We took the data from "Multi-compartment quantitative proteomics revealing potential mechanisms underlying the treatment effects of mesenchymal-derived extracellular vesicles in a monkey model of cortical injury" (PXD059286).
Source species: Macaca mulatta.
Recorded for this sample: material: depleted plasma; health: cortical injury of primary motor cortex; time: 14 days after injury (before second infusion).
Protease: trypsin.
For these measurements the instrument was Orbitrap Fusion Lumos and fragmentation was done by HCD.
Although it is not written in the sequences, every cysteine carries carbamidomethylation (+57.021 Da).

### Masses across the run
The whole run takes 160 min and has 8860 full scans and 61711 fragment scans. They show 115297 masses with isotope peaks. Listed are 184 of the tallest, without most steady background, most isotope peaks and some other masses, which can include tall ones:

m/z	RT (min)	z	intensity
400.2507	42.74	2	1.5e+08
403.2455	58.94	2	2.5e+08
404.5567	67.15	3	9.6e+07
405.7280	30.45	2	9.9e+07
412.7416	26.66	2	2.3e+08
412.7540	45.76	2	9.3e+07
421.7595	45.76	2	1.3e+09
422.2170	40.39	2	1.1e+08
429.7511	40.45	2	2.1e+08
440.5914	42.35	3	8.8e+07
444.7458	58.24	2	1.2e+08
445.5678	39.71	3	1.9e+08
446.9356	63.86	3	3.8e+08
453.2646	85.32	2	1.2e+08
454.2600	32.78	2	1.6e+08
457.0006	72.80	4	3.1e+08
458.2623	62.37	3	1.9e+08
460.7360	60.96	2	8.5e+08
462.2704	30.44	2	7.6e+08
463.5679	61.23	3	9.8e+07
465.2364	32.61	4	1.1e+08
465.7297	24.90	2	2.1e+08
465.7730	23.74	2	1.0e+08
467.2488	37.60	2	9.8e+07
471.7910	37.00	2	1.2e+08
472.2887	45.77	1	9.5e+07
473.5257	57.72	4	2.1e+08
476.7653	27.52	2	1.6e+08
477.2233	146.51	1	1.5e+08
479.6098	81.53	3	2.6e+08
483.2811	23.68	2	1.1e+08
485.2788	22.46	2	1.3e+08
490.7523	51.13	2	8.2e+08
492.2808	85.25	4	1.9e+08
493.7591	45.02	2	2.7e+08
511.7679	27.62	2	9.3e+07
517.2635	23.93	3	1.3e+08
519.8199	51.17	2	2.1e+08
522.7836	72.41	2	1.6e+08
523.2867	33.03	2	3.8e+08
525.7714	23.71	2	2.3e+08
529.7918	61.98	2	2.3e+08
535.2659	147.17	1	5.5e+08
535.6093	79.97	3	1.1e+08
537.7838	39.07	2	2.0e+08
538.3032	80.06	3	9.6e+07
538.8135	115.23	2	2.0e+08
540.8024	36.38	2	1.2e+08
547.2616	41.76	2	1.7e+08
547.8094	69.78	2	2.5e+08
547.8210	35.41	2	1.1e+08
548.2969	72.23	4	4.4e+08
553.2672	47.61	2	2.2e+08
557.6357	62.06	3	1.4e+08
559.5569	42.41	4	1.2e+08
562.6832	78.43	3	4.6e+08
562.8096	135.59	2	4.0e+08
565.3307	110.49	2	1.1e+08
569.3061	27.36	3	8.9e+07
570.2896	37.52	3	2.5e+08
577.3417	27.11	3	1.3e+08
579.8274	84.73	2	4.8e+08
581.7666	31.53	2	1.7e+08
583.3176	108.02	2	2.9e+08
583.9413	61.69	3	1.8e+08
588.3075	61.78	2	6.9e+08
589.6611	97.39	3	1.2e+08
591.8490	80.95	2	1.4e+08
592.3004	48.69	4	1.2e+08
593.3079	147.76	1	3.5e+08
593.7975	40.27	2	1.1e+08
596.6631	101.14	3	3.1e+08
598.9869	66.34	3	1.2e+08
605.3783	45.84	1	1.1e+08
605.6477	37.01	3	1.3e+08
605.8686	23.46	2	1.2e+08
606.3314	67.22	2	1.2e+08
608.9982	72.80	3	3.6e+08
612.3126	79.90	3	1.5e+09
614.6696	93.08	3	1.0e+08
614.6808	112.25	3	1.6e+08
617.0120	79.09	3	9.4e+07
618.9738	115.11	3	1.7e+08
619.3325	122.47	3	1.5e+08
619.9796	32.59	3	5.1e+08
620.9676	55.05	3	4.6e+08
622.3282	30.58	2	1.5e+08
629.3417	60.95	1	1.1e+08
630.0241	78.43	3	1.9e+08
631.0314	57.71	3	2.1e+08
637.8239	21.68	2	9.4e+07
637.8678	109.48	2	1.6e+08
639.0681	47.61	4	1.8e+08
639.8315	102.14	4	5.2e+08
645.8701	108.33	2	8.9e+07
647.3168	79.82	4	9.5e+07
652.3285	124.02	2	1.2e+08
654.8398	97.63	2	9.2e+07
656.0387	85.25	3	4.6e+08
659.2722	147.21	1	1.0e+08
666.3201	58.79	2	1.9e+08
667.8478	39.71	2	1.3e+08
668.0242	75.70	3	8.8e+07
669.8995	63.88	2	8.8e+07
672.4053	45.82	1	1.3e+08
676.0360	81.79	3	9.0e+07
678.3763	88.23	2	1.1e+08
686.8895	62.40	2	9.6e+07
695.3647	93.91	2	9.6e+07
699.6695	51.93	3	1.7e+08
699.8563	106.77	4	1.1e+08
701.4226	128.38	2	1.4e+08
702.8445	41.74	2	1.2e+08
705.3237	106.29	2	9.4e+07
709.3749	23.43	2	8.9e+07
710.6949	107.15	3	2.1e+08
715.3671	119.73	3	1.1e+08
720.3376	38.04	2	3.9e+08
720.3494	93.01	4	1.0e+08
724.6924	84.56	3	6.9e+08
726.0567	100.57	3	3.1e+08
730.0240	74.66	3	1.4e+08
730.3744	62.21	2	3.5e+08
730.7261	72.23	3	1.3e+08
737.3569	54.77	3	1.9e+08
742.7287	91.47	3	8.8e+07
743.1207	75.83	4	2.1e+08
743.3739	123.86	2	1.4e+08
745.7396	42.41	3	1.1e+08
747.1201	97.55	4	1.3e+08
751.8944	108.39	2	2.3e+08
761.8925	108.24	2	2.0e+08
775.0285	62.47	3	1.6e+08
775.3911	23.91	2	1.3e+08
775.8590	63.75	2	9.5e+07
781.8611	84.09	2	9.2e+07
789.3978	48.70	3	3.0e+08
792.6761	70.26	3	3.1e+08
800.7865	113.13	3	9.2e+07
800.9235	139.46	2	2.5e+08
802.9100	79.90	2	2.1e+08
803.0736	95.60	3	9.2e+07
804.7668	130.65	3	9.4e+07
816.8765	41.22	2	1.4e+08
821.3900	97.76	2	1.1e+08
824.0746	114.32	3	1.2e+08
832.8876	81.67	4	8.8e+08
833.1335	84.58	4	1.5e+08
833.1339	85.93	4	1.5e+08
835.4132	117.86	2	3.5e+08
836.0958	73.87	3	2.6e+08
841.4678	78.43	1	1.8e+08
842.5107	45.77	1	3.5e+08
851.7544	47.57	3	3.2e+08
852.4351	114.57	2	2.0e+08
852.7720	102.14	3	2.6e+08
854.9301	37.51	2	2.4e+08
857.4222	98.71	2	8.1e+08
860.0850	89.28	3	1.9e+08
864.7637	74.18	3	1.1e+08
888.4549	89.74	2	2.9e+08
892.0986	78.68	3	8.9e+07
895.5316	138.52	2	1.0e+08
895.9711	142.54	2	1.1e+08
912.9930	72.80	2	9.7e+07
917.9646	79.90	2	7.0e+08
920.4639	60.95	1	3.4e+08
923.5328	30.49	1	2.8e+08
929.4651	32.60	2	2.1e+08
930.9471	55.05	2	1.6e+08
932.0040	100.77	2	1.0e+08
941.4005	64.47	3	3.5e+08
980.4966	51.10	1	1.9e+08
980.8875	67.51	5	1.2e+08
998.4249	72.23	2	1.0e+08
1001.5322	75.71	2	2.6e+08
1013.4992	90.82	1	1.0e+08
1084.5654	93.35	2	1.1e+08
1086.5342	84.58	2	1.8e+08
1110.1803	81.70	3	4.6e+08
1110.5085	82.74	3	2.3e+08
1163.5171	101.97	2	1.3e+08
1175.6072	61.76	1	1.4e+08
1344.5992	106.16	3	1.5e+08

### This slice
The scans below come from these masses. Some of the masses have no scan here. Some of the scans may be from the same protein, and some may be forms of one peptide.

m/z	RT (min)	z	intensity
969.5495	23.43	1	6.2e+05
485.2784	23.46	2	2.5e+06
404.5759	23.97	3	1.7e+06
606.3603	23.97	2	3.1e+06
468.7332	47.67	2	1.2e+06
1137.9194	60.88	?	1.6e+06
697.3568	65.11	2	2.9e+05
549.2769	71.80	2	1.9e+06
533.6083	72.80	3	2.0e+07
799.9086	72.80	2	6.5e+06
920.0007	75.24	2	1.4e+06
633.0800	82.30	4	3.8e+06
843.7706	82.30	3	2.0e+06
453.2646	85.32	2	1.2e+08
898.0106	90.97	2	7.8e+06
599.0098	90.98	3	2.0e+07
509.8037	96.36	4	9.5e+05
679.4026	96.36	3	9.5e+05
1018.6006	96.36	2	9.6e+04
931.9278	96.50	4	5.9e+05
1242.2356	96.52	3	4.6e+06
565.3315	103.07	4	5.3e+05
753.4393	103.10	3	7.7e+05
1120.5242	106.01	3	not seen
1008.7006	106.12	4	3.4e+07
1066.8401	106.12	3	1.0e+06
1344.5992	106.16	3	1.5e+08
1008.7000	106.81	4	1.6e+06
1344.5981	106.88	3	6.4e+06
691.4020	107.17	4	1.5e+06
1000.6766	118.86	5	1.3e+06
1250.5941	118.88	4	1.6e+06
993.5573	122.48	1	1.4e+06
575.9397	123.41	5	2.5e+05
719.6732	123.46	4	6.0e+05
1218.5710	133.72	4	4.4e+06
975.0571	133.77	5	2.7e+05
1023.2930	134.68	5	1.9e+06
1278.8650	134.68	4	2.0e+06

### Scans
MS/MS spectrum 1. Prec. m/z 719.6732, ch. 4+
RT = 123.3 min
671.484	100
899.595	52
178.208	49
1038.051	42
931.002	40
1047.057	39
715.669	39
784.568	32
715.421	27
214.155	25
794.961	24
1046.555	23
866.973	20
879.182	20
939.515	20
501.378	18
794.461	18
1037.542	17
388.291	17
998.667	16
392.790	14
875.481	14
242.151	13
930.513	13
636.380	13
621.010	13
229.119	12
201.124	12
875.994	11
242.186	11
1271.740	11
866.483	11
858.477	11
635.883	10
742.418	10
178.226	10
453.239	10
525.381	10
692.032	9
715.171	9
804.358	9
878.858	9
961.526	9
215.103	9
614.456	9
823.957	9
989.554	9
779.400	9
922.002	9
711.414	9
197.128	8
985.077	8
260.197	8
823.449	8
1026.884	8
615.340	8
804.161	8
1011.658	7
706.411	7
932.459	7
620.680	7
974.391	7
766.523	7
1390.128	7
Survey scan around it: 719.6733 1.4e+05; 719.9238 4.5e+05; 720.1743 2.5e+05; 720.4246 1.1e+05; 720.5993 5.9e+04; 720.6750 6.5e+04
Proposed sequence: QLVEIEKVVLHPNYSQVDIGLIKLK
ID confidence: 90%
Protein: Haptoglobin (HP, H9Z8D4)
Peaks accounted for: int(VE-CO) 201.124 | a2 214.155 | int(VD) 215.103 | int(VE) 229.119 | b2 242.151 | y2-H2O 242.186 | y2 260.197 | y3 388.291 | y7(2+) 392.790 | b4-NH3 453.239 | y4 501.378 | y5 614.456 | b11-H2O(2+) 635.883 | b11-NH3(2+) 636.380 | y6 671.484 | precursor-H2O(4+) 715.171 | precursor-NH3(4+) 715.421 | precursor-NH3(4+) iso1 715.669 | y7 784.568 | y14(2+) 794.461 | y14(2+) iso1 794.961 | b7-NH3 823.449 | b15-H2O(2+) 866.483 | b15-NH3(2+) 866.973 | b15(2+) 875.481 | y23(3+) 878.858 | y8 899.595 | b16-H2O(2+) 930.513 | b16-NH3(2+) 931.002 | b16(2+) 939.515 | y9 998.667 | b18-H2O(2+) 1037.542 | b18-NH3(2+) 1038.051 | b18(2+) 1046.555 | b18(2+) iso1 1047.057 | b11-NH3 1271.740

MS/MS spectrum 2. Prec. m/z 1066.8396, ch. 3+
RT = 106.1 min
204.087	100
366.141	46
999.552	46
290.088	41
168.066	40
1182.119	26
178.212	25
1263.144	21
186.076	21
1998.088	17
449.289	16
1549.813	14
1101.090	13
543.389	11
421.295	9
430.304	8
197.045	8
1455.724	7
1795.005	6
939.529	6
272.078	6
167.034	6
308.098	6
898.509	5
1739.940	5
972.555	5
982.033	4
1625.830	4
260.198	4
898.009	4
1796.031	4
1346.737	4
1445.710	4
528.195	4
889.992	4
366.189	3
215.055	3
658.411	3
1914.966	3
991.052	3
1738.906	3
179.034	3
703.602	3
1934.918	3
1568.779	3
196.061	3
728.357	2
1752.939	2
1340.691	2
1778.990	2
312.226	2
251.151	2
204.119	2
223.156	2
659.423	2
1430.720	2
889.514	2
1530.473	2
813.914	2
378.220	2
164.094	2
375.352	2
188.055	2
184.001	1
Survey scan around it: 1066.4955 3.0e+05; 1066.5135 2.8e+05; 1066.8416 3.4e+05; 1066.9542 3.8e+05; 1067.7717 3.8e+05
Proposed sequence: VVLHPN[Glycan:HexNAc3Hex3NeuGc1]YSQVDIGLIK selected as M+1
ID confidence: 90%
Protein: Haptoglobin (HP, H9Z8D4)
Peaks accounted for: HexNAc-2H2O 168.066 | HexNAc-H2O 186.076 | HexNAc 204.087 | int(LH-CO) 223.156 | int(LH) 251.151 | y2 260.198 | NeuGc-H2O 290.088 | NeuGc 308.098 | b3 312.226 | HexHexNAc 366.141 | a4 421.295 | y4 430.304 | b4 449.289 | Hex2HexNAc 528.195 | y5 543.389 | y6 658.411 | Y0(2+) 898.009 | Y0(2+) iso1 898.509 | Y1(2+) 999.552 | Y2(2+) 1101.090 | Y3(2+) 1182.119 | Y4(2+) 1263.144 | y12 1346.737 | Y0 1795.005 | Y1 1998.088

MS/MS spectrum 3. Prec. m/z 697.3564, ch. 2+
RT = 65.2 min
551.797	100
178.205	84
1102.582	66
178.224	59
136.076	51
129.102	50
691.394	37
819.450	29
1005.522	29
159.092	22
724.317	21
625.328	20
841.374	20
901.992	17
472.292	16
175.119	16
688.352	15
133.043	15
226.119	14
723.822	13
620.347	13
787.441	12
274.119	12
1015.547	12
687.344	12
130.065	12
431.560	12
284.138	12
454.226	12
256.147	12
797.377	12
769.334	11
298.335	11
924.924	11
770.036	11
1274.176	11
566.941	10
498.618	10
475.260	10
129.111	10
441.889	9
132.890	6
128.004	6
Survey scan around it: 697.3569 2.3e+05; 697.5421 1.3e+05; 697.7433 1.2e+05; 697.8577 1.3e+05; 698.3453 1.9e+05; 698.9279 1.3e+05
Proposed sequence: GSFPWQAKMVSR
ID confidence: 99%
Protein: Haptoglobin (HP, H9Z8D4)
Peaks accounted for: imm(W) 159.092 | y1 175.119 | b3-H2O 274.119 | y9(2+) 551.797 | y5 620.347 | y10(2+) 625.328 | precursor-H2O(2+) 688.352 | y6 691.394 | y7 819.450 | y8 1005.522 | y9 1102.582

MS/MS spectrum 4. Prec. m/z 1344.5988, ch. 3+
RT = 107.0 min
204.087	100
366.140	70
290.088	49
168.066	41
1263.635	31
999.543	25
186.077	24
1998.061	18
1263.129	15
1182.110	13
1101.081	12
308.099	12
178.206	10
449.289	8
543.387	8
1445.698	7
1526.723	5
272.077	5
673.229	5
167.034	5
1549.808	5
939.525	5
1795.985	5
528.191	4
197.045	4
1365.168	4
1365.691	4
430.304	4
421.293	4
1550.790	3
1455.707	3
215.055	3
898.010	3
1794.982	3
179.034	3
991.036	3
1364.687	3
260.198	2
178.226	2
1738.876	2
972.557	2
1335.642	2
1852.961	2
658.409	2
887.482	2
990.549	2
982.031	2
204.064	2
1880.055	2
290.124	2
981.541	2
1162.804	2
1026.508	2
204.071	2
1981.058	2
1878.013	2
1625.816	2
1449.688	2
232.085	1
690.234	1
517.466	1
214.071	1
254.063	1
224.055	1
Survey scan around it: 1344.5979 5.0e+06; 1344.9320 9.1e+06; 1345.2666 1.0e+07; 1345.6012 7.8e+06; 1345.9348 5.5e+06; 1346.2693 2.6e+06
Proposed sequence: VVLHPN[Glycan:HexNAc4Hex5NeuGc2]YSQVDIGLIK
ID confidence: 90%
Protein: Haptoglobin (HP, H9Z8D4)
Peaks accounted for: HexNAc-2H2O 168.066 | HexNAc-H2O 186.077 | HexNAc 204.087 | y2 260.198 | NeuGc-H2O 290.088 | NeuGc 308.099 | HexHexNAc 366.140 | a4 421.293 | y4 430.304 | b4 449.289 | Hex2HexNAc 528.191 | y5 543.387 | y6 658.409 | Y0(2+) 898.010 | y9 972.557 | Y1(2+) 999.543 | Y2(2+) 1101.081 | Y3(2+) 1182.110 | Y4(2+) 1263.129 | Y4(2+) iso1 1263.635 | b12 1365.691 | Y0 1794.982 | Y0 iso1 1795.985 | Y1 1998.061

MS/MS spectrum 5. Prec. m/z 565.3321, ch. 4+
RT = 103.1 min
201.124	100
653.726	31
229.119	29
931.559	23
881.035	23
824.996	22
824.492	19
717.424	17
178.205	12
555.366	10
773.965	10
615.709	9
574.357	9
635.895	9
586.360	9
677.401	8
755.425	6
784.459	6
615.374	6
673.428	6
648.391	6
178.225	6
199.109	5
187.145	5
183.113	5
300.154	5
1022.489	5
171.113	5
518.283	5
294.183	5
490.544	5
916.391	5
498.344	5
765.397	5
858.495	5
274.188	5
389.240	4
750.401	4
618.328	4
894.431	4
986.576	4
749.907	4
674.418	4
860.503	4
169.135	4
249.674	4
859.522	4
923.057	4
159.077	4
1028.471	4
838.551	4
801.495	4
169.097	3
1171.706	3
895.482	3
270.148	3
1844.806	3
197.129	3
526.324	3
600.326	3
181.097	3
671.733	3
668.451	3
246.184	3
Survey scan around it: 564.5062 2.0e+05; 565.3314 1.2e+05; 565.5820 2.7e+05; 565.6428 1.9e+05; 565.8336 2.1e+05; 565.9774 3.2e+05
Proposed sequence: DIAPTLTLYVGKKQLVEIEK
ID confidence: 99%
Protein: Haptoglobin (HP, H9Z8D4)
Peaks accounted for: int(AP) 169.097 | int(PT-CO) 171.113 | int(PT-H2O) 181.097 | int(PT) 199.109 | a2 201.124 | b2 229.119 | b3 300.154 | y3 389.240 | y17(4+) 490.544 | int(KKQL) 498.344 | y4 518.283 | int(PTLTL) 526.324 | y10(2+) 586.360 | y5-NH3 600.326 | y11(2+) 635.895 | y17(3+) 653.726 | y18(3+) 677.401 | y12(2+) 717.424 | y13(2+) 773.965 | y14(2+) 824.492 | y14(2+) iso1 824.996 | y7 858.495 | y15(2+) 881.035 | y16-NH3(2+) 923.057 | y16(2+) 931.559 | y8 986.576 | y10 1171.706
Probable second peptide in the scan: KFPSGTFEQVSQLVK [z=3] - y2 246.184 | y5 574.357 | b6 618.328 | y6 673.428 | b7 765.397

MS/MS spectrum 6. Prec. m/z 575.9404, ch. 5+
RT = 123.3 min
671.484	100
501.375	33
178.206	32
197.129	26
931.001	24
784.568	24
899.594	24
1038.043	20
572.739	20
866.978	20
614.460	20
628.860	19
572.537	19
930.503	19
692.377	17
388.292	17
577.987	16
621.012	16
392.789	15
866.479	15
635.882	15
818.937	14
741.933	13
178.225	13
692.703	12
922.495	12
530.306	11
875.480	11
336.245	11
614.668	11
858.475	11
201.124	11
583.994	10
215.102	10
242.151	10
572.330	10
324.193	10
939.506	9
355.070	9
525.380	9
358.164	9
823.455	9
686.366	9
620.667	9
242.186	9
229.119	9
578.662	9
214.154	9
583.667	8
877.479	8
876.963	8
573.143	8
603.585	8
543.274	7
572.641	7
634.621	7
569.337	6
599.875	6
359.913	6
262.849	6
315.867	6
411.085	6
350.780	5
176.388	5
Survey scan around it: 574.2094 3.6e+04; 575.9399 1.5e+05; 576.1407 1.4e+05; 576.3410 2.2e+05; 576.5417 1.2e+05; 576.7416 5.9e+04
Same neutral mass as scan 1, at another charge and at about the same time. Recurring here: scan 1's b16(2+), y3, y4, y5, y6, y7, y7(2+) and y8.
Proposed sequence: QLVEIEKVVLHPNYSQVDIGLIKLK
ID confidence: 90%
Protein: Haptoglobin (HP, H9Z8D4)
Peaks accounted for: int(VE-CO) 201.124 | a2 214.154 | int(VD) 215.102 | int(VE) 229.119 | b2 242.151 | y2-H2O 242.186 | b3-NH3 324.193 | y6(2+) 336.245 | y3 388.292 | y7(2+) 392.789 | y4 501.375 | precursor-H2O(5+) 572.330 | precursor-NH3(5+) 572.537 | precursor-NH3(5+) iso1 572.739 | b15(3+) 583.994 | y5 614.460 | b11-H2O(2+) 635.882 | y6 671.484 | y7 784.568 | b7-NH3 823.455 | b15-H2O(2+) 866.479 | b15-NH3(2+) 866.978 | b15(2+) 875.480 | y8 899.594 | b16-H2O(2+) 930.503 | b16-NH3(2+) 931.001 | b16(2+) 939.506 | b18-NH3(2+) 1038.043

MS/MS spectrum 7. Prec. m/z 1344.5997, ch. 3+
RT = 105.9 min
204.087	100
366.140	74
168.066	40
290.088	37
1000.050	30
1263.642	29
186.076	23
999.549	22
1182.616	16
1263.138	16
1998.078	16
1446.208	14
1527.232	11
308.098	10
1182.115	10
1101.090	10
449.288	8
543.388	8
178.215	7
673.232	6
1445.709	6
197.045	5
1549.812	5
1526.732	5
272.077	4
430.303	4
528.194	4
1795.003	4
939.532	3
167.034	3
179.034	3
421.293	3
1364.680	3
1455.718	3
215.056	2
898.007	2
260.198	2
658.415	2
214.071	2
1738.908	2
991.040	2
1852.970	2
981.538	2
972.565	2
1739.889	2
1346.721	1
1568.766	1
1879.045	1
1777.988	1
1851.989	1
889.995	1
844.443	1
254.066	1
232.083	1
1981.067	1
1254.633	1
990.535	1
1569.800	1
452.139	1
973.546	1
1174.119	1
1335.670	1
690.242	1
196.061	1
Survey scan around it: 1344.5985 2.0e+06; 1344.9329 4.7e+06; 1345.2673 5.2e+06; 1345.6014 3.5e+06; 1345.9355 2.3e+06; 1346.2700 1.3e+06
Proposed sequence: VVLHPN[Glycan:HexNAc4Hex5NeuGc2]YSQVDIGLIK
ID confidence: 90%
Protein: Haptoglobin (HP, H9Z8D4)
Peaks accounted for: HexNAc-2H2O 168.066 | HexNAc-H2O 186.076 | HexNAc 204.087 | y2 260.198 | NeuGc-H2O 290.088 | NeuGc 308.098 | HexHexNAc 366.140 | a4 421.293 | y4 430.303 | b4 449.288 | Hex2HexNAc 528.194 | y5 543.388 | y6 658.415 | Y0(2+) 898.007 | Y1(2+) 999.549 | Y1(2+) iso1 1000.050 | Y2(2+) 1101.090 | Y3(2+) 1182.115 | Y3(2+) iso1 1182.616 | Y4(2+) 1263.138 | Y4(2+) iso1 1263.642 | Y0 1795.003

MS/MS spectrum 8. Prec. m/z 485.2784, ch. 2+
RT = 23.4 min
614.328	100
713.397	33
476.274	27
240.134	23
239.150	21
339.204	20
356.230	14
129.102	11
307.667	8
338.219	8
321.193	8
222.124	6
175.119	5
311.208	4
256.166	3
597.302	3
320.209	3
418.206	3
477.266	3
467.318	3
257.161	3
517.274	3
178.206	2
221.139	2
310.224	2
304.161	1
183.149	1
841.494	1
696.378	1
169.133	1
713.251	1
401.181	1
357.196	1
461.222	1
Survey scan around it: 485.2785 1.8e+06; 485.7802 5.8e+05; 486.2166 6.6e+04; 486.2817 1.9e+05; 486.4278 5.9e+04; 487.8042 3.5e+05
Proposed sequence: QKVPVNER
ID confidence: 99%
Protein: Haptoglobin (HP, H9Z8D4)
Peaks accounted for: y1 175.119 | b2-H2O 239.150 | b2-NH3 240.134 | b2 257.161 | y2 304.161 | y5(2+) 307.667 | b3-H2O 338.219 | b3-NH3 339.204 | b3 356.230 | y3-NH3 401.181 | y3 418.206 | precursor-H2O(2+) 476.274 | y4 517.274 | y5-NH3 597.302 | y5 614.328 | y6 713.397 | y7 841.494

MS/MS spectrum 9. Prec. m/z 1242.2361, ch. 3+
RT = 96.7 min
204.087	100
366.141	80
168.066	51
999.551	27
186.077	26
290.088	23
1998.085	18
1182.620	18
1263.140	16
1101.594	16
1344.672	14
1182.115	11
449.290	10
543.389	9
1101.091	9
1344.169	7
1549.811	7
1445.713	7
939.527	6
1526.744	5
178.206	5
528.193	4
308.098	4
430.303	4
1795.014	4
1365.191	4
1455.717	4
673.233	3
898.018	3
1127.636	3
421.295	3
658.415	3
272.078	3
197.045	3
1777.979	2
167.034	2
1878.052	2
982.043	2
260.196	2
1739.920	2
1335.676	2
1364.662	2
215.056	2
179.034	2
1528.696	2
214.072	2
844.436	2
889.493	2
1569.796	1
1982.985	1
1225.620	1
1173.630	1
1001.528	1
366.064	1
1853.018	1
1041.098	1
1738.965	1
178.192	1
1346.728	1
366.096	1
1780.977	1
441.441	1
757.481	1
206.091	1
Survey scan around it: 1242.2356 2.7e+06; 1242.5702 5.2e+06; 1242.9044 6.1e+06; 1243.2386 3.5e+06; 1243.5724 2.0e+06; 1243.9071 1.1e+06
Proposed sequence: VVLHPN[Glycan:HexNAc4Hex5NeuGc1]YSQVDIGLIK
ID confidence: 90%
Protein: Haptoglobin (HP, H9Z8D4)
Peaks accounted for: HexNAc-2H2O 168.066 | HexNAc-H2O 186.077 | HexNAc 204.087 | y2 260.196 | NeuGc-H2O 290.088 | NeuGc 308.098 | HexHexNAc 366.141 | a4 421.295 | y4 430.303 | b4 449.290 | Hex2HexNAc 528.193 | y5 543.389 | y6 658.415 | y7 757.481 | Y0(2+) 898.018 | Y1(2+) 999.551 | Y2(2+) 1101.091 | Y2(2+) iso1 1101.594 | Y3(2+) 1182.115 | Y3(2+) iso1 1182.620 | Y4(2+) 1263.140 | Y5(2+) 1344.169 | Y5(2+) iso1 1344.672 | y12 1346.728 | Y0 1795.014 | Y1 1998.085

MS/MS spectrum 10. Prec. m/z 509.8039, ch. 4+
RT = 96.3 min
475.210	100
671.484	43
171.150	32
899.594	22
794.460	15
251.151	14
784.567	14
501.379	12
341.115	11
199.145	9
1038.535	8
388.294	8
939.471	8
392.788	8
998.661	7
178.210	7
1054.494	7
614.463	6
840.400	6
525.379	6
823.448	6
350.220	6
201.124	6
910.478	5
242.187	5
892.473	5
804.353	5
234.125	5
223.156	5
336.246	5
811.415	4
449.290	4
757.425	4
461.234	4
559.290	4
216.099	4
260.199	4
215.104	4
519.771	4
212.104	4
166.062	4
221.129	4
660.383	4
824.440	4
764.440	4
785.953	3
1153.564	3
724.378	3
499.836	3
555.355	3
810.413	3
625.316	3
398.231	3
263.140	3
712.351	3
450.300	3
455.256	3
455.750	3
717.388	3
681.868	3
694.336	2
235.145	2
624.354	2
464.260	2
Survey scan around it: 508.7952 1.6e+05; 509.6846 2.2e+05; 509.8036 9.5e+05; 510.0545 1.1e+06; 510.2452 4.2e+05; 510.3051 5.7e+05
Relative to scan 1, the neutral mass is about 839.48 Da lighter. Shared peaks include that scan's y4, y5, y6, y7, y7(2+), y8, y9 and y14(2+). Shifted by that mass, divided by the ion's charge: scan 1's b15(2+) to 455.750 (b8(2+) here), b16(2+) to 519.771 (b9(2+) here).
Proposed sequence: VVLHPNYSQVDIGLIKLK
ID confidence: 99%
Protein: Haptoglobin (HP, H9Z8D4)
Peaks accounted for: a2 171.150 | b2 199.145 | int(PN) 212.104 | int(VD) 215.104 | int(SQ) 216.099 | int(LH-CO) 223.156 | y2-H2O 242.187 | int(LH) 251.151 | y2 260.199 | y6(2+) 336.246 | int(VLH) 350.220 | y3 388.294 | y7(2+) 392.788 | b4 449.290 | y8(2+) 450.300 | b8(2+) 455.750 | y9(2+) 499.836 | y4 501.379 | b9(2+) 519.771 | y10-NH3(2+) 555.355 | y5 614.463 | b6 660.383 | y6 671.484 | y7 784.567 | y14-NH3(2+) 785.953 | y14(2+) 794.460 | b7 823.448 | b8-H2O 892.473 | y8 899.594 | b8 910.478 | y9 998.661 | b9 1038.535

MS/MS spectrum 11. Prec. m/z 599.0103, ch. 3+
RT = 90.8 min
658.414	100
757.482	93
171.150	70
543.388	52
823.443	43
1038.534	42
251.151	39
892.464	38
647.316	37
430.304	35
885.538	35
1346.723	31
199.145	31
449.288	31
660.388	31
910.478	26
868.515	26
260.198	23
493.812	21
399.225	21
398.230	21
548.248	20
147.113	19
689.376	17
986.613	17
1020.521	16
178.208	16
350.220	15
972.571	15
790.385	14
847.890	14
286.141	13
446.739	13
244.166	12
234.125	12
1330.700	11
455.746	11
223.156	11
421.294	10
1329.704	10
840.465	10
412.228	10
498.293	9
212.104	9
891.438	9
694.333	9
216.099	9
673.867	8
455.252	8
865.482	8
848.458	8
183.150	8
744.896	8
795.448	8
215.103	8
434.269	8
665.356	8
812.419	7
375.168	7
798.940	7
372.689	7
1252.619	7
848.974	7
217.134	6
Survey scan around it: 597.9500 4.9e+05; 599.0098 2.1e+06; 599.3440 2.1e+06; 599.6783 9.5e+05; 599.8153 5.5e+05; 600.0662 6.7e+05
Relative to scan 10, the neutral mass is about 241.18 Da lighter. The peaks in common include that scan's b2, b4, b6, b7, b8, b8(2+), b9 and y2. Moved by the same mass: scan 10's y3 to 147.113 (y1 here), y6 to 430.304 (y4 here), y7 to 543.388 (y5 here), y8 to 658.414 (y6 here), y9 to 757.482 (y7 here).
Proposed sequence: VVLHPNYSQVDIGLIK
ID confidence: 99%
Protein: Haptoglobin (HP, H9Z8D4)
Peaks accounted for: y1 147.113 | a2 171.150 | b2 199.145 | int(PN) 212.104 | int(VD) 215.103 | int(SQ) 216.099 | int(LH-CO) 223.156 | int(LH) 251.151 | y2 260.198 | int(DIG) 286.141 | int(VLH) 350.220 | int(PNY) 375.168 | int(DIGL) 399.225 | b7(2+) 412.228 | a4 421.294 | y4 430.304 | y8-H2O(2+) 434.269 | b8-H2O(2+) 446.739 | b4 449.288 | b8(2+) 455.746 | y5 543.388 | y6 658.414 | b6 660.388 | y12-NH3(2+) 665.356 | y12(2+) 673.867 | y7 757.482 | a7 795.448 | y14(2+) 798.940 | b7 823.443 | y15(2+) 848.458 | y8-NH3 868.515 | y8 885.538 | b8-H2O 892.464 | b8 910.478 | y9 972.571 | b9-H2O 1020.521 | b9 1038.534 | b11 1252.619 | y12-NH3 1329.704 | y12-NH3 iso1 1330.700 | y12 1346.723

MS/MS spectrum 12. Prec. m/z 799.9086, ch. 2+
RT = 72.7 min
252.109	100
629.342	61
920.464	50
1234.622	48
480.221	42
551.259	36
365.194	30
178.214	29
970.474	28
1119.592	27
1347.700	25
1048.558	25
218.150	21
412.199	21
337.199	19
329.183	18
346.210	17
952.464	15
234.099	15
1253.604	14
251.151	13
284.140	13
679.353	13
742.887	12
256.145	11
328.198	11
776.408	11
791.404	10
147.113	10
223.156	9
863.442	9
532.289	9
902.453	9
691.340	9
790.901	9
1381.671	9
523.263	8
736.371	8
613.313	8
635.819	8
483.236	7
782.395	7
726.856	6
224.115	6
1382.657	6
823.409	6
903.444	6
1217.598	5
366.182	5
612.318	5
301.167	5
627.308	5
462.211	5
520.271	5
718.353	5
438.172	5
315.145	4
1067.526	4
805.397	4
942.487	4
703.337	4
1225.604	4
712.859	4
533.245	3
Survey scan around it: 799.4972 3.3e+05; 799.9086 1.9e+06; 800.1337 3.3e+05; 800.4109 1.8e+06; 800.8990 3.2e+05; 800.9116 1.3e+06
Proposed sequence: GGHLDAKGSFPWQAK
ID confidence: 99%
Protein: Haptoglobin (HP, H9Z8D4)
Peaks accounted for: y1 147.113 | y2 218.150 | int(HL-CO) 223.156 | a3 224.115 | b3-H2O 234.099 | int(HL) 251.151 | b3 252.109 | int(PW-CO) 256.145 | int(PW) 284.140 | int(WQ) 315.145 | y3-H2O 328.198 | y3-NH3 329.183 | a4 337.199 | y3 346.210 | b4 365.194 | int(PWQ) 412.199 | b5-H2O 462.211 | b5 480.221 | int(PWQA) 483.236 | a6 523.263 | y4 532.289 | b6-H2O 533.245 | b6 551.259 | y5-NH3 612.318 | b12(2+) 627.308 | y5 629.342 | b7 679.353 | b13(2+) 691.340 | b14(2+) 726.856 | b8 736.371 | y13(2+) 742.887 | y6 776.408 | precursor-H2O(2+) 790.901 | precursor-NH3(2+) 791.404 | b9-H2O 805.397 | b9 823.409 | y7 863.442 | y8-H2O 902.453 | y8-NH3 903.444 | y8 920.464 | b10-H2O 952.464 | b10 970.474 | y9 1048.558 | b11 1067.526 | y10 1119.592 | y11-NH3 1217.598 | y11 1234.622 | b12 1253.604 | y12 1347.700 | b13 1381.671

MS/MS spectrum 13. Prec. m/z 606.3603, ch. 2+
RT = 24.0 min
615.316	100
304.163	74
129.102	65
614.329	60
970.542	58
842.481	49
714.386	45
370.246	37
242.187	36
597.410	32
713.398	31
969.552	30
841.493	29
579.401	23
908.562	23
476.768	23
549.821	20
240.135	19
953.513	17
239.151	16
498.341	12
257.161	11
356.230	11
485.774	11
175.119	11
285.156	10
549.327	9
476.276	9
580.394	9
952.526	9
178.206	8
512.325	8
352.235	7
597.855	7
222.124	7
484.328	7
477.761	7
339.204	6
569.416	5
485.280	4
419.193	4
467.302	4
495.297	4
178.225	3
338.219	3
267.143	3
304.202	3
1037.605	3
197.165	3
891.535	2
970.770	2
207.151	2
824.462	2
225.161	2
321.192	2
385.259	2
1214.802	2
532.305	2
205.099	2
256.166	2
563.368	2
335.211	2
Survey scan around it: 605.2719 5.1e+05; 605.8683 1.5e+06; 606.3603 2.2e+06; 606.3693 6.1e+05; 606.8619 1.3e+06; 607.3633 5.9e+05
Proposed sequence: LKQKVPVN[Deamidated]ER
ID confidence: 99%
Protein: Haptoglobin (HP, H9Z8D4)
Peaks accounted for: y1 175.119 | b2-NH3 225.161 | b2 242.187 | int(KQ) 257.161 | y2 304.163 | b3-H2O 352.235 | int(QKV) 356.230 | b3 370.246 | int(KQK) 385.259 | y3 419.193 | y8-H2O(2+) 476.768 | int(KQKV) 484.328 | y8(2+) 485.774 | b4 498.341 | y9(2+) 549.821 | a5 569.416 | b5-H2O 579.401 | b5-NH3 580.394 | b5 597.410 | precursor-NH3(2+) 597.855 | y5 615.316 | y6 714.386 | y7-H2O 824.462 | y7 842.481 | b8-NH3 891.535 | b8 908.562 | y8-H2O 952.526 | y8-NH3 953.513 | y8 970.542 | b9 1037.605

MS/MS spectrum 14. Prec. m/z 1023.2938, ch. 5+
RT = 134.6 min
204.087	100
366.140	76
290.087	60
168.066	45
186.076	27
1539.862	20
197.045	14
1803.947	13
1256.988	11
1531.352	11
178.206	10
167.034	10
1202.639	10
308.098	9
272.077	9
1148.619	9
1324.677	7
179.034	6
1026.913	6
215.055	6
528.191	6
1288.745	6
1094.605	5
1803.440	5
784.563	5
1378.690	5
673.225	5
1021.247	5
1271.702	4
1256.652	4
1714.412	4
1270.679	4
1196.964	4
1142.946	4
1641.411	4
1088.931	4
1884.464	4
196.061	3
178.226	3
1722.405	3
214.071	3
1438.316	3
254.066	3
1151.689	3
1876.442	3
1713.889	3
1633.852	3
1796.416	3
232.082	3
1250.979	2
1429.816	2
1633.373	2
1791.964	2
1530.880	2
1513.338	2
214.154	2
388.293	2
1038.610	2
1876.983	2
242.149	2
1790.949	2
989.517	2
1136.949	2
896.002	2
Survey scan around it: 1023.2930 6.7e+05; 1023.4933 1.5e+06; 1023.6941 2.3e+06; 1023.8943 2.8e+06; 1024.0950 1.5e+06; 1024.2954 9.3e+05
Proposed sequence: QLVEIEKVVLHPN[Glycan:HexNAc4Hex5NeuGc2]YSQVDIGLIKLK
ID confidence: 90%
Protein: Haptoglobin (HP, H9Z8D4)
Peaks accounted for: HexNAc-2H2O 168.066 | HexNAc-H2O 186.076 | HexNAc 204.087 | a2 214.154 | b2 242.149 | NeuGc-H2O 290.087 | NeuGc 308.098 | HexHexNAc 366.140 | y3 388.293 | Hex2HexNAc 528.191 | y7 784.563 | Y1(3+) 1026.913 | b9 1038.610 | b19-NH3(2+) 1094.605 | Y3(3+) 1148.619 | b10 1151.689 | Y4(3+) 1202.639 | Y5(3+) 1256.652 | Y5(3+) iso1 1256.988 | b11 1288.745 | Y0(2+) 1438.316 | Y1(2+) 1539.862 | Y2(2+) 1641.411 | Y4(2+) 1803.440 | Y4(2+) iso1 1803.947 | Y5(2+) 1884.464

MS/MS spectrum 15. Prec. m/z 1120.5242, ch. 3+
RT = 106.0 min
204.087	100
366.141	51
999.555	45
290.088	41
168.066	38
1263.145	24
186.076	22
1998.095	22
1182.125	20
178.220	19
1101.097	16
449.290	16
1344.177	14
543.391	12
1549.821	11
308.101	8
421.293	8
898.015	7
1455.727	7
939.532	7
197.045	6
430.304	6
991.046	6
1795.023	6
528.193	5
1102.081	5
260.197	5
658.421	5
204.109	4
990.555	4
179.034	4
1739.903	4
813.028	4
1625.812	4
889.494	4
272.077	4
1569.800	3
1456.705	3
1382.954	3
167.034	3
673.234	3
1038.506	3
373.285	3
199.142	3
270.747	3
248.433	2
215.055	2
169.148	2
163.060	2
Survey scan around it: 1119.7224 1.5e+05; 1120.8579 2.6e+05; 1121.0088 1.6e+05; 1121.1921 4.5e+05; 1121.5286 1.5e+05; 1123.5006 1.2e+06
Proposed sequence: VVLHPN[Glycan:HexNAc3Hex4NeuGc1]YSQVDIGLIK
ID confidence: 90%
Protein: Haptoglobin (HP, H9Z8D4)
Peaks accounted for: HexNAc-2H2O 168.066 | HexNAc-H2O 186.076 | b2 199.142 | HexNAc 204.087 | y2 260.197 | NeuGc-H2O 290.088 | NeuGc 308.101 | HexHexNAc 366.141 | y3 373.285 | a4 421.293 | y4 430.304 | b4 449.290 | Hex2HexNAc 528.193 | y5 543.391 | y6 658.421 | Y0(2+) 898.015 | Y1(2+) 999.555 | Y2(2+) 1101.097 | Y3(2+) 1182.125 | Y4(2+) 1263.145 | Y5(2+) 1344.177 | Y0 1795.023 | Y1 1998.095

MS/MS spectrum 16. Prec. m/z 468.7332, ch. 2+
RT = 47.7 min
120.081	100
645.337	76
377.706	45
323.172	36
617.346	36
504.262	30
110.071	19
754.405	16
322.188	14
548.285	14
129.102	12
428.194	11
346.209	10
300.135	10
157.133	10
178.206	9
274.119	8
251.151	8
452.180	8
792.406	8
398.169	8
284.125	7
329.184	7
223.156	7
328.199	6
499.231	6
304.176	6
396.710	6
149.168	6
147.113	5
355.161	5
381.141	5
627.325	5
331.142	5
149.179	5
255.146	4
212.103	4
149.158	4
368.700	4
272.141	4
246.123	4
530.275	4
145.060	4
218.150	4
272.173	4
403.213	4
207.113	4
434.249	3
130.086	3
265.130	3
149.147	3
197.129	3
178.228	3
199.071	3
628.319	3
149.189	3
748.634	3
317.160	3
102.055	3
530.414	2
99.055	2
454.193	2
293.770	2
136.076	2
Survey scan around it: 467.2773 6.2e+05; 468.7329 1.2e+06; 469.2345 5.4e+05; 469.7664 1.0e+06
Relative to scan 3, the neutral mass is about 457.25 Da lighter. Shifted by that mass, divided by the ion's charge: scan 3's y8 to 548.285 (y4 here), y9 to 645.337 (y5 here), y9(2+) to 323.172 (y5(2+) here), y10(2+) to 396.710 (y6(2+) here).
Proposed sequence: GSFPW[Oxidation]QAK
ID confidence: 75%
Protein: Haptoglobin (HP, H9Z8D4), if the peptide is right
Peaks accounted for: imm(F) 120.081 | y1-H2O 129.102 | y1-NH3 130.086 | b2 145.060 | y1 147.113 | y2 218.150 | int(PW[Oxidation]-CO) 272.141 | b3-H2O 274.119 | int(PW[Oxidation]) 300.135 | y5(2+) 323.172 | y3-H2O 328.199 | y3-NH3 329.184 | int(W[Oxidation]Q) 331.142 | y3 346.209 | y6(2+) 396.710 | int(PW[Oxidation]Q) 428.194 | int(PW[Oxidation]QA) 499.231 | y4-H2O 530.275 | y4 548.285 | y5-NH3 628.319 | y5 645.337 | y6 792.406

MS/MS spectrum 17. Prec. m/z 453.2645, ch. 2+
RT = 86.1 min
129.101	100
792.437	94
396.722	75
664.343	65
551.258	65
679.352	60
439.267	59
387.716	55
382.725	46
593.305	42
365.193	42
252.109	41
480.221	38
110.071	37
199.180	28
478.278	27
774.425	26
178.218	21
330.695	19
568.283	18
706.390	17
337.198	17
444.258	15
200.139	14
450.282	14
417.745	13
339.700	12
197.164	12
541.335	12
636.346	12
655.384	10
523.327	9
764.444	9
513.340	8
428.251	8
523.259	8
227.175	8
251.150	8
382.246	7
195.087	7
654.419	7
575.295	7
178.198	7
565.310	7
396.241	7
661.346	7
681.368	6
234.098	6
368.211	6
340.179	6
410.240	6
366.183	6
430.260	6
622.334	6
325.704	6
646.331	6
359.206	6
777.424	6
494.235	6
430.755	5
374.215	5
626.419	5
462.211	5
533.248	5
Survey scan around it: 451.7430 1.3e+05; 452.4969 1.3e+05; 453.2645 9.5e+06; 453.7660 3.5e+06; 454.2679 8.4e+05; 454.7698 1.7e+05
Proposed sequence: unidentified

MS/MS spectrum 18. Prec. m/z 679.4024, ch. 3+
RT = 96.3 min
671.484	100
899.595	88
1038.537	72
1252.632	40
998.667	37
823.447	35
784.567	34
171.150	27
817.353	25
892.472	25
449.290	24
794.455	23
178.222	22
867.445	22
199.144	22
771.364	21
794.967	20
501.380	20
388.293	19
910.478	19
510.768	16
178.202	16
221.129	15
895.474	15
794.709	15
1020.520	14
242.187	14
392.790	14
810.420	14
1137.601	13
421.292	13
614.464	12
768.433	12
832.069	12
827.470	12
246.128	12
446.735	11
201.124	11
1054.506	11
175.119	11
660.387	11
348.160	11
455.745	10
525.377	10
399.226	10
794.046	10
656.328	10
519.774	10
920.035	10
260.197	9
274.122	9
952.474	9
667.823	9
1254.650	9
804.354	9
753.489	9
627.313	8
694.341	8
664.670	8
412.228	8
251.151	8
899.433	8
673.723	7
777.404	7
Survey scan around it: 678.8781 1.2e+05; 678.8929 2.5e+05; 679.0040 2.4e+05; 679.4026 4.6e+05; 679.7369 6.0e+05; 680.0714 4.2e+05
Same neutral mass as scan 10, at another charge and at about the same time. The peaks in common include scan 10's y4, y5, y6, y7, y7(2+), y8, y9 and y14(2+).
Proposed sequence: VVLHPNYSQVDIGLIKLK
ID confidence: 99%
Protein: Haptoglobin (HP, H9Z8D4)
Peaks accounted for: a2 171.150 | b2 199.144 | y2-H2O 242.187 | int(LH) 251.151 | y2 260.197 | y3 388.293 | y7(2+) 392.790 | int(DIGL) 399.226 | b7(2+) 412.228 | a4 421.292 | b8-H2O(2+) 446.735 | b4 449.290 | b8(2+) 455.745 | y4 501.380 | b9-H2O(2+) 510.768 | b9(2+) 519.774 | y5 614.464 | b6 660.387 | y6 671.484 | precursor-NH3(3+) 673.723 | y7 784.567 | y14(2+) 794.455 | b7 823.447 | b8-H2O 892.472 | y8 899.595 | b8 910.478 | y9 998.667 | b9-H2O 1020.520 | b9 1038.537 | b10 1137.601 | b11 1252.632

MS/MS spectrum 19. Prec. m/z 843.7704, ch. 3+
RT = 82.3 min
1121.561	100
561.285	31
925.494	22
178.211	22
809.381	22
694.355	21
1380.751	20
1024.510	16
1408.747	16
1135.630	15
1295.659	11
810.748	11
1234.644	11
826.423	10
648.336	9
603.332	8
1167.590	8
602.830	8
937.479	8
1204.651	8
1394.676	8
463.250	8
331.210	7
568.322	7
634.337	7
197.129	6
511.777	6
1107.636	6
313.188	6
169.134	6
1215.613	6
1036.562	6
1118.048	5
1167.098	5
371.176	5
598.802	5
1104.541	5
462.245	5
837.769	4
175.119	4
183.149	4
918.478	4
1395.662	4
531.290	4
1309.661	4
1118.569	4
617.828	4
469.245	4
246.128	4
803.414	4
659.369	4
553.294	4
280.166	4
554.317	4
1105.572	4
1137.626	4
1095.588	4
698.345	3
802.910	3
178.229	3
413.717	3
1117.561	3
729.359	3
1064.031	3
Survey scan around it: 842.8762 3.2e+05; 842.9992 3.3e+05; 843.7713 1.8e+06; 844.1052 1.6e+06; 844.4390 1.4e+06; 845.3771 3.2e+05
Proposed sequence: VPVNERVMPICLPSKDYAEVGR
ID confidence: 98%
Protein: Haptoglobin (HP, H9Z8D4)
Peaks accounted for: a2 169.134 | y1 175.119 | b2 197.129 | int(PSK) 313.188 | y3 331.210 | int(PIC) 371.176 | b8(2+) 463.250 | y8(2+) 469.245 | b9(2+) 511.777 | y5 531.290 | y10(2+) 561.285 | b10(2+) 568.322 | y11(2+) 617.828 | b11(2+) 648.336 | y6 694.355 | y14(2+) 802.910 | y14(2+) iso1 803.414 | y7 809.381 | y21(3+) 810.748 | precursor-H2O(3+) 837.769 | b16(2+) 918.478 | b8 925.494 | y8 937.479 | y9 1024.510 | y10-NH3 1104.541 | a10 1107.636 | y19(2+) 1117.561 | y10 1121.561 | b10 1135.630 | y20(2+) 1167.098 | y20(2+) iso1 1167.590 | y21(2+) 1215.613 | y11 1234.644 | b11 1295.659 | a12 1380.751 | y12 1394.676 | b12 1408.747

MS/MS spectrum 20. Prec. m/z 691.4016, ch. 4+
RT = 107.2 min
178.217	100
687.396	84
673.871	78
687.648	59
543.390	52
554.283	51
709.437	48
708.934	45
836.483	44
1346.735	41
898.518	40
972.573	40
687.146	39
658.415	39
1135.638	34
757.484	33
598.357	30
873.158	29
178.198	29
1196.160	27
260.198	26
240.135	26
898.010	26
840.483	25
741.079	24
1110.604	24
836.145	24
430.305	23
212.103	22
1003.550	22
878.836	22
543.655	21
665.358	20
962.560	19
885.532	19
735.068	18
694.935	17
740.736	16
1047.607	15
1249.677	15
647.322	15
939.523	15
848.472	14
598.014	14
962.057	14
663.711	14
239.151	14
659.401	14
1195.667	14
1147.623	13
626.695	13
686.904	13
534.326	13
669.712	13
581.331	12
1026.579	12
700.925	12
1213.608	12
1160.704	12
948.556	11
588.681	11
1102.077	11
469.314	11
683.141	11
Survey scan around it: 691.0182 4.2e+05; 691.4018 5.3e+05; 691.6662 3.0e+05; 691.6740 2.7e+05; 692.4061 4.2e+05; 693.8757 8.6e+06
Against scan 11, the neutral mass is about 967.57 Da heavier. The peaks in common include that scan's y5, y6, y7, y8, y9, y12, y12(2+) and y15(2+). Moved by the same mass, divided by the ion's charge: scan 11's b8(2+) to 939.523 (b16(2+) here).
Proposed sequence: KQLVEIEKVVLHPNYSQVDIGLIK
ID confidence: 99%
Protein: Haptoglobin (HP, H9Z8D4)
Peaks accounted for: int(PN) 212.103 | b2-H2O 239.151 | b2-NH3 240.135 | y2 260.198 | y4 430.305 | b4 469.314 | b9(2+) 534.326 | y5 543.390 | b5-NH3 581.331 | b5 598.357 | b16(3+) 626.695 | y6 658.415 | y12-NH3(2+) 665.358 | y12(2+) 673.871 | precursor-H2O(4+) 686.904 | precursor-NH3(4+) 687.146 | precursor-NH3(4+) iso1 687.396 | precursor-NH3(4+) iso2 687.648 | b12(2+) 708.934 | b12(2+) iso1 709.437 | b19(3+) 740.736 | y7 757.484 | y22(3+) 836.145 | y22(3+) iso1 836.483 | b7 840.483 | y15(2+) 848.472 | y23(3+) 878.836 | y8 885.532 | y16(2+) 898.010 | y16(2+) iso1 898.518 | b16(2+) 939.523 | y17(2+) 962.057 | y17(2+) iso1 962.560 | y9 972.573 | b17(2+) 1003.550 | y18(2+) 1026.579 | b19(2+) 1110.604 | y10 1135.638 | b21(2+) 1195.667 | b21(2+) iso1 1196.160 | y11 1249.677 | y12 1346.735

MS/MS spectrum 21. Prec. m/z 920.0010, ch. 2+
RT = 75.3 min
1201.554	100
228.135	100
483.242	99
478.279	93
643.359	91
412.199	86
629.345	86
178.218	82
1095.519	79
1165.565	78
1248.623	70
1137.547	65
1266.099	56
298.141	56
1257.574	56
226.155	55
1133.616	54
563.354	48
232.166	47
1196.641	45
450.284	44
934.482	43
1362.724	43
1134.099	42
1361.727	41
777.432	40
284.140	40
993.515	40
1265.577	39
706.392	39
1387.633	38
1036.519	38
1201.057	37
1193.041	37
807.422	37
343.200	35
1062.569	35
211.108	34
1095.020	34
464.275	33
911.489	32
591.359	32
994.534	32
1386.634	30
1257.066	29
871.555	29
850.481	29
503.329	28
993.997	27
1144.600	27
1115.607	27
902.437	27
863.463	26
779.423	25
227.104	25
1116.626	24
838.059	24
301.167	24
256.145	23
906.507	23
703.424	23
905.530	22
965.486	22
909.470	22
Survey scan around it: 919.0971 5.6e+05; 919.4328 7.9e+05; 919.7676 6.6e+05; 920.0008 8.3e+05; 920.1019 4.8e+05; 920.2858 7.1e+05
Proposed sequence: unidentified

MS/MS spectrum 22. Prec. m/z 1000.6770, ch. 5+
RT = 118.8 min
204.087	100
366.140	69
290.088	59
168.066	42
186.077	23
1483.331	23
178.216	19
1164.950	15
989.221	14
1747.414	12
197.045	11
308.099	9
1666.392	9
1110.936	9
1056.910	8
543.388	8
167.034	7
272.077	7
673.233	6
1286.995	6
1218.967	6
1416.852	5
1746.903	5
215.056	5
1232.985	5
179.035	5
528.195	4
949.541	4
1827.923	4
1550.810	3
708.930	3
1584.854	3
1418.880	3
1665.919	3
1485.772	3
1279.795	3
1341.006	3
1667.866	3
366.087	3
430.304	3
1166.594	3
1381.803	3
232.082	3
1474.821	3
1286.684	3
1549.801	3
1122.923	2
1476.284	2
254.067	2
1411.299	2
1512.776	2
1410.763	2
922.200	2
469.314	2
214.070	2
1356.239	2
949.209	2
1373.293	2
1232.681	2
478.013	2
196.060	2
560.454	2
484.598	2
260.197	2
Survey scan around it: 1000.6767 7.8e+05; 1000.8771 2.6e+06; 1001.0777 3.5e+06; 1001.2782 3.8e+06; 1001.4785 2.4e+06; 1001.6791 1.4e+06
Proposed sequence: KQLVEIEKVVLHPN[Glycan:HexNAc4Hex5NeuGc2]YSQVDIGLIK
ID confidence: 90%
Protein: Haptoglobin (HP, H9Z8D4)
Peaks accounted for: HexNAc-2H2O 168.066 | HexNAc-H2O 186.077 | HexNAc 204.087 | y2 260.197 | NeuGc-H2O 290.088 | NeuGc 308.099 | HexHexNAc 366.140 | y4 430.304 | b4 469.314 | Hex2HexNAc 528.195 | y5 543.388 | b12(2+) 708.930 | Y1(3+) 989.221 | Y2(3+) 1056.910 | Y3(3+) 1110.936 | Y4(3+) 1164.950 | Y5(3+) 1218.967 | b11 1279.795 | Y0(2+) 1381.803 | b12 1416.852 | Y1(2+) 1483.331 | Y2(2+) 1584.854 | Y3(2+) 1665.919 | Y4(2+) 1746.903 | Y4(2+) iso1 1747.414 | Y5(2+) 1827.923

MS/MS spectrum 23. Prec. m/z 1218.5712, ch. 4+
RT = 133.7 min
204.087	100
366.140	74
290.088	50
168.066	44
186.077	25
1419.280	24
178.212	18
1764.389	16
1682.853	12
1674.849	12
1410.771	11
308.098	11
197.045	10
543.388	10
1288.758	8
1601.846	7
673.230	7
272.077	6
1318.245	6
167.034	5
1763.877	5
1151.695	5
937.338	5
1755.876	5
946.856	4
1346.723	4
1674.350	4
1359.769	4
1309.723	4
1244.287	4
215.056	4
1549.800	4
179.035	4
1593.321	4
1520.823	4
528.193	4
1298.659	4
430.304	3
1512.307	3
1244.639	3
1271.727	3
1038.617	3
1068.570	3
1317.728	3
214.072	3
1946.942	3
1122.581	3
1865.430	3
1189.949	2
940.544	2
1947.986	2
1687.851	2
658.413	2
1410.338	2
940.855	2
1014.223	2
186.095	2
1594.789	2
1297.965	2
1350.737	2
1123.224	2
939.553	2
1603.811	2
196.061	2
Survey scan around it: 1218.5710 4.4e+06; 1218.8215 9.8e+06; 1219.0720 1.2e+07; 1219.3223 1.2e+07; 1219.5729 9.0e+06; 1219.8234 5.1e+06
Proposed sequence: QLVEIEKVVLHPN[Glycan:HexNAc4Hex5NeuGc2]YSQVDIGLIK
ID confidence: 90%
Protein: Haptoglobin (HP, H9Z8D4)
Peaks accounted for: HexNAc-2H2O 168.066 | HexNAc-H2O 186.077 | HexNAc 204.087 | NeuGc-H2O 290.088 | NeuGc 308.098 | HexHexNAc 366.140 | y4 430.304 | Hex2HexNAc 528.193 | y5 543.388 | y6 658.413 | b8 939.553 | Y2(3+) 1014.223 | b9 1038.617 | b10 1151.695 | b11-NH3 1271.727 | b11 1288.758 | Y0(2+) 1317.728 | y12 1346.723 | Y1(2+) 1419.280 | Y2(2+) 1520.823 | Y3(2+) 1601.846 | Y4(2+) 1682.853 | Y5(2+) 1763.877 | Y5(2+) iso1 1764.389

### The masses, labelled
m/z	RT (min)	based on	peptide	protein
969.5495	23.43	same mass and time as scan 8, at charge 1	QKVPVNER	Haptoglobin (H9Z8D4)
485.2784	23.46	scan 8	QKVPVNER	Haptoglobin (H9Z8D4)
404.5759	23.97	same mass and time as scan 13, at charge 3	LKQKVPVN[Deamidated]ER	Haptoglobin (H9Z8D4)
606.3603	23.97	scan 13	LKQKVPVN[Deamidated]ER	Haptoglobin (H9Z8D4)
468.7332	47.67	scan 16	GSFPW[Oxidation]QAK (uncertain)	Haptoglobin (H9Z8D4), if the peptide is right
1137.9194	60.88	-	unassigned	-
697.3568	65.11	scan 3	GSFPWQAKMVSR	Haptoglobin (H9Z8D4)
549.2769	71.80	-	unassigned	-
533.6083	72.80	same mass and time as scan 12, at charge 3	GGHLDAKGSFPWQAK	Haptoglobin (H9Z8D4)
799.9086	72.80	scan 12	GGHLDAKGSFPWQAK	Haptoglobin (H9Z8D4)
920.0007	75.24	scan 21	unassigned	-
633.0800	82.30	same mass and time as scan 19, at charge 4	VPVNERVMPICLPSKDYAEVGR	Haptoglobin (H9Z8D4)
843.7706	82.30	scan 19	VPVNERVMPICLPSKDYAEVGR	Haptoglobin (H9Z8D4)
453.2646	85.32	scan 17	unassigned	-
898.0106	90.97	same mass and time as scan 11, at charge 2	VVLHPNYSQVDIGLIK	Haptoglobin (H9Z8D4)
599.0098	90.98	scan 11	VVLHPNYSQVDIGLIK	Haptoglobin (H9Z8D4)
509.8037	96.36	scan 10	VVLHPNYSQVDIGLIKLK	Haptoglobin (H9Z8D4)
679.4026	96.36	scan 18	VVLHPNYSQVDIGLIKLK	Haptoglobin (H9Z8D4)
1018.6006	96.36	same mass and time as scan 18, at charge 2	VVLHPNYSQVDIGLIKLK	Haptoglobin (H9Z8D4)
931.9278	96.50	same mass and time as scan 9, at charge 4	VVLHPN[Glycan:HexNAc4Hex5NeuGc1]YSQVDIGLIK	Haptoglobin (H9Z8D4)
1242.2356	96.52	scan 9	VVLHPN[Glycan:HexNAc4Hex5NeuGc1]YSQVDIGLIK	Haptoglobin (H9Z8D4)
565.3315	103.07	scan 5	DIAPTLTLYVGKKQLVEIEK	Haptoglobin (H9Z8D4)
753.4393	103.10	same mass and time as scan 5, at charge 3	DIAPTLTLYVGKKQLVEIEK	Haptoglobin (H9Z8D4)
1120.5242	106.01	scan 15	VVLHPN[Glycan:HexNAc3Hex4NeuGc1]YSQVDIGLIK	Haptoglobin (H9Z8D4)
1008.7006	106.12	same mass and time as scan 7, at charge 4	VVLHPN[Glycan:HexNAc4Hex5NeuGc2]YSQVDIGLIK	Haptoglobin (H9Z8D4)
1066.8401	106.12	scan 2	VVLHPN[Glycan:HexNAc3Hex3NeuGc1]YSQVDIGLIK selected as M+1	Haptoglobin (H9Z8D4)
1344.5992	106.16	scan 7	VVLHPN[Glycan:HexNAc4Hex5NeuGc2]YSQVDIGLIK	Haptoglobin (H9Z8D4)
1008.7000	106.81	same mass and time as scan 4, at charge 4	VVLHPN[Glycan:HexNAc4Hex5NeuGc2]YSQVDIGLIK	Haptoglobin (H9Z8D4)
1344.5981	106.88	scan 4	VVLHPN[Glycan:HexNAc4Hex5NeuGc2]YSQVDIGLIK	Haptoglobin (H9Z8D4)
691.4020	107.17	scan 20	KQLVEIEKVVLHPNYSQVDIGLIK	Haptoglobin (H9Z8D4)
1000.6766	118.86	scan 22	KQLVEIEKVVLHPN[Glycan:HexNAc4Hex5NeuGc2]YSQVDIGLIK	Haptoglobin (H9Z8D4)
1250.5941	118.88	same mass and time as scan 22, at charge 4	KQLVEIEKVVLHPN[Glycan:HexNAc4Hex5NeuGc2]YSQVDIGLIK	Haptoglobin (H9Z8D4)
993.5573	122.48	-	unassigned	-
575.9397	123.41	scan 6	QLVEIEKVVLHPNYSQVDIGLIKLK	Haptoglobin (H9Z8D4)
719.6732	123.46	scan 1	QLVEIEKVVLHPNYSQVDIGLIKLK	Haptoglobin (H9Z8D4)
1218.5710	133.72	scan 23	QLVEIEKVVLHPN[Glycan:HexNAc4Hex5NeuGc2]YSQVDIGLIK	Haptoglobin (H9Z8D4)
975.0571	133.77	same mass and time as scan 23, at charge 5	QLVEIEKVVLHPN[Glycan:HexNAc4Hex5NeuGc2]YSQVDIGLIK	Haptoglobin (H9Z8D4)
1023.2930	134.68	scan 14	QLVEIEKVVLHPN[Glycan:HexNAc4Hex5NeuGc2]YSQVDIGLIKLK	Haptoglobin (H9Z8D4)
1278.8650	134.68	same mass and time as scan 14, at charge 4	QLVEIEKVVLHPN[Glycan:HexNAc4Hex5NeuGc2]YSQVDIGLIKLK	Haptoglobin (H9Z8D4)

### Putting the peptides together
- Scans 1, 2, 3, 4, 5, 6, 7, 8, 9, 10, 11, 12, 13, 14, 15, 18, 19, 20, 22 and 23: 11 peptides of Haptoglobin (HP, H9Z8D4). These scans cover residues 105-123 and 157-218 of its 347 residues. Scan 16 may belong here too.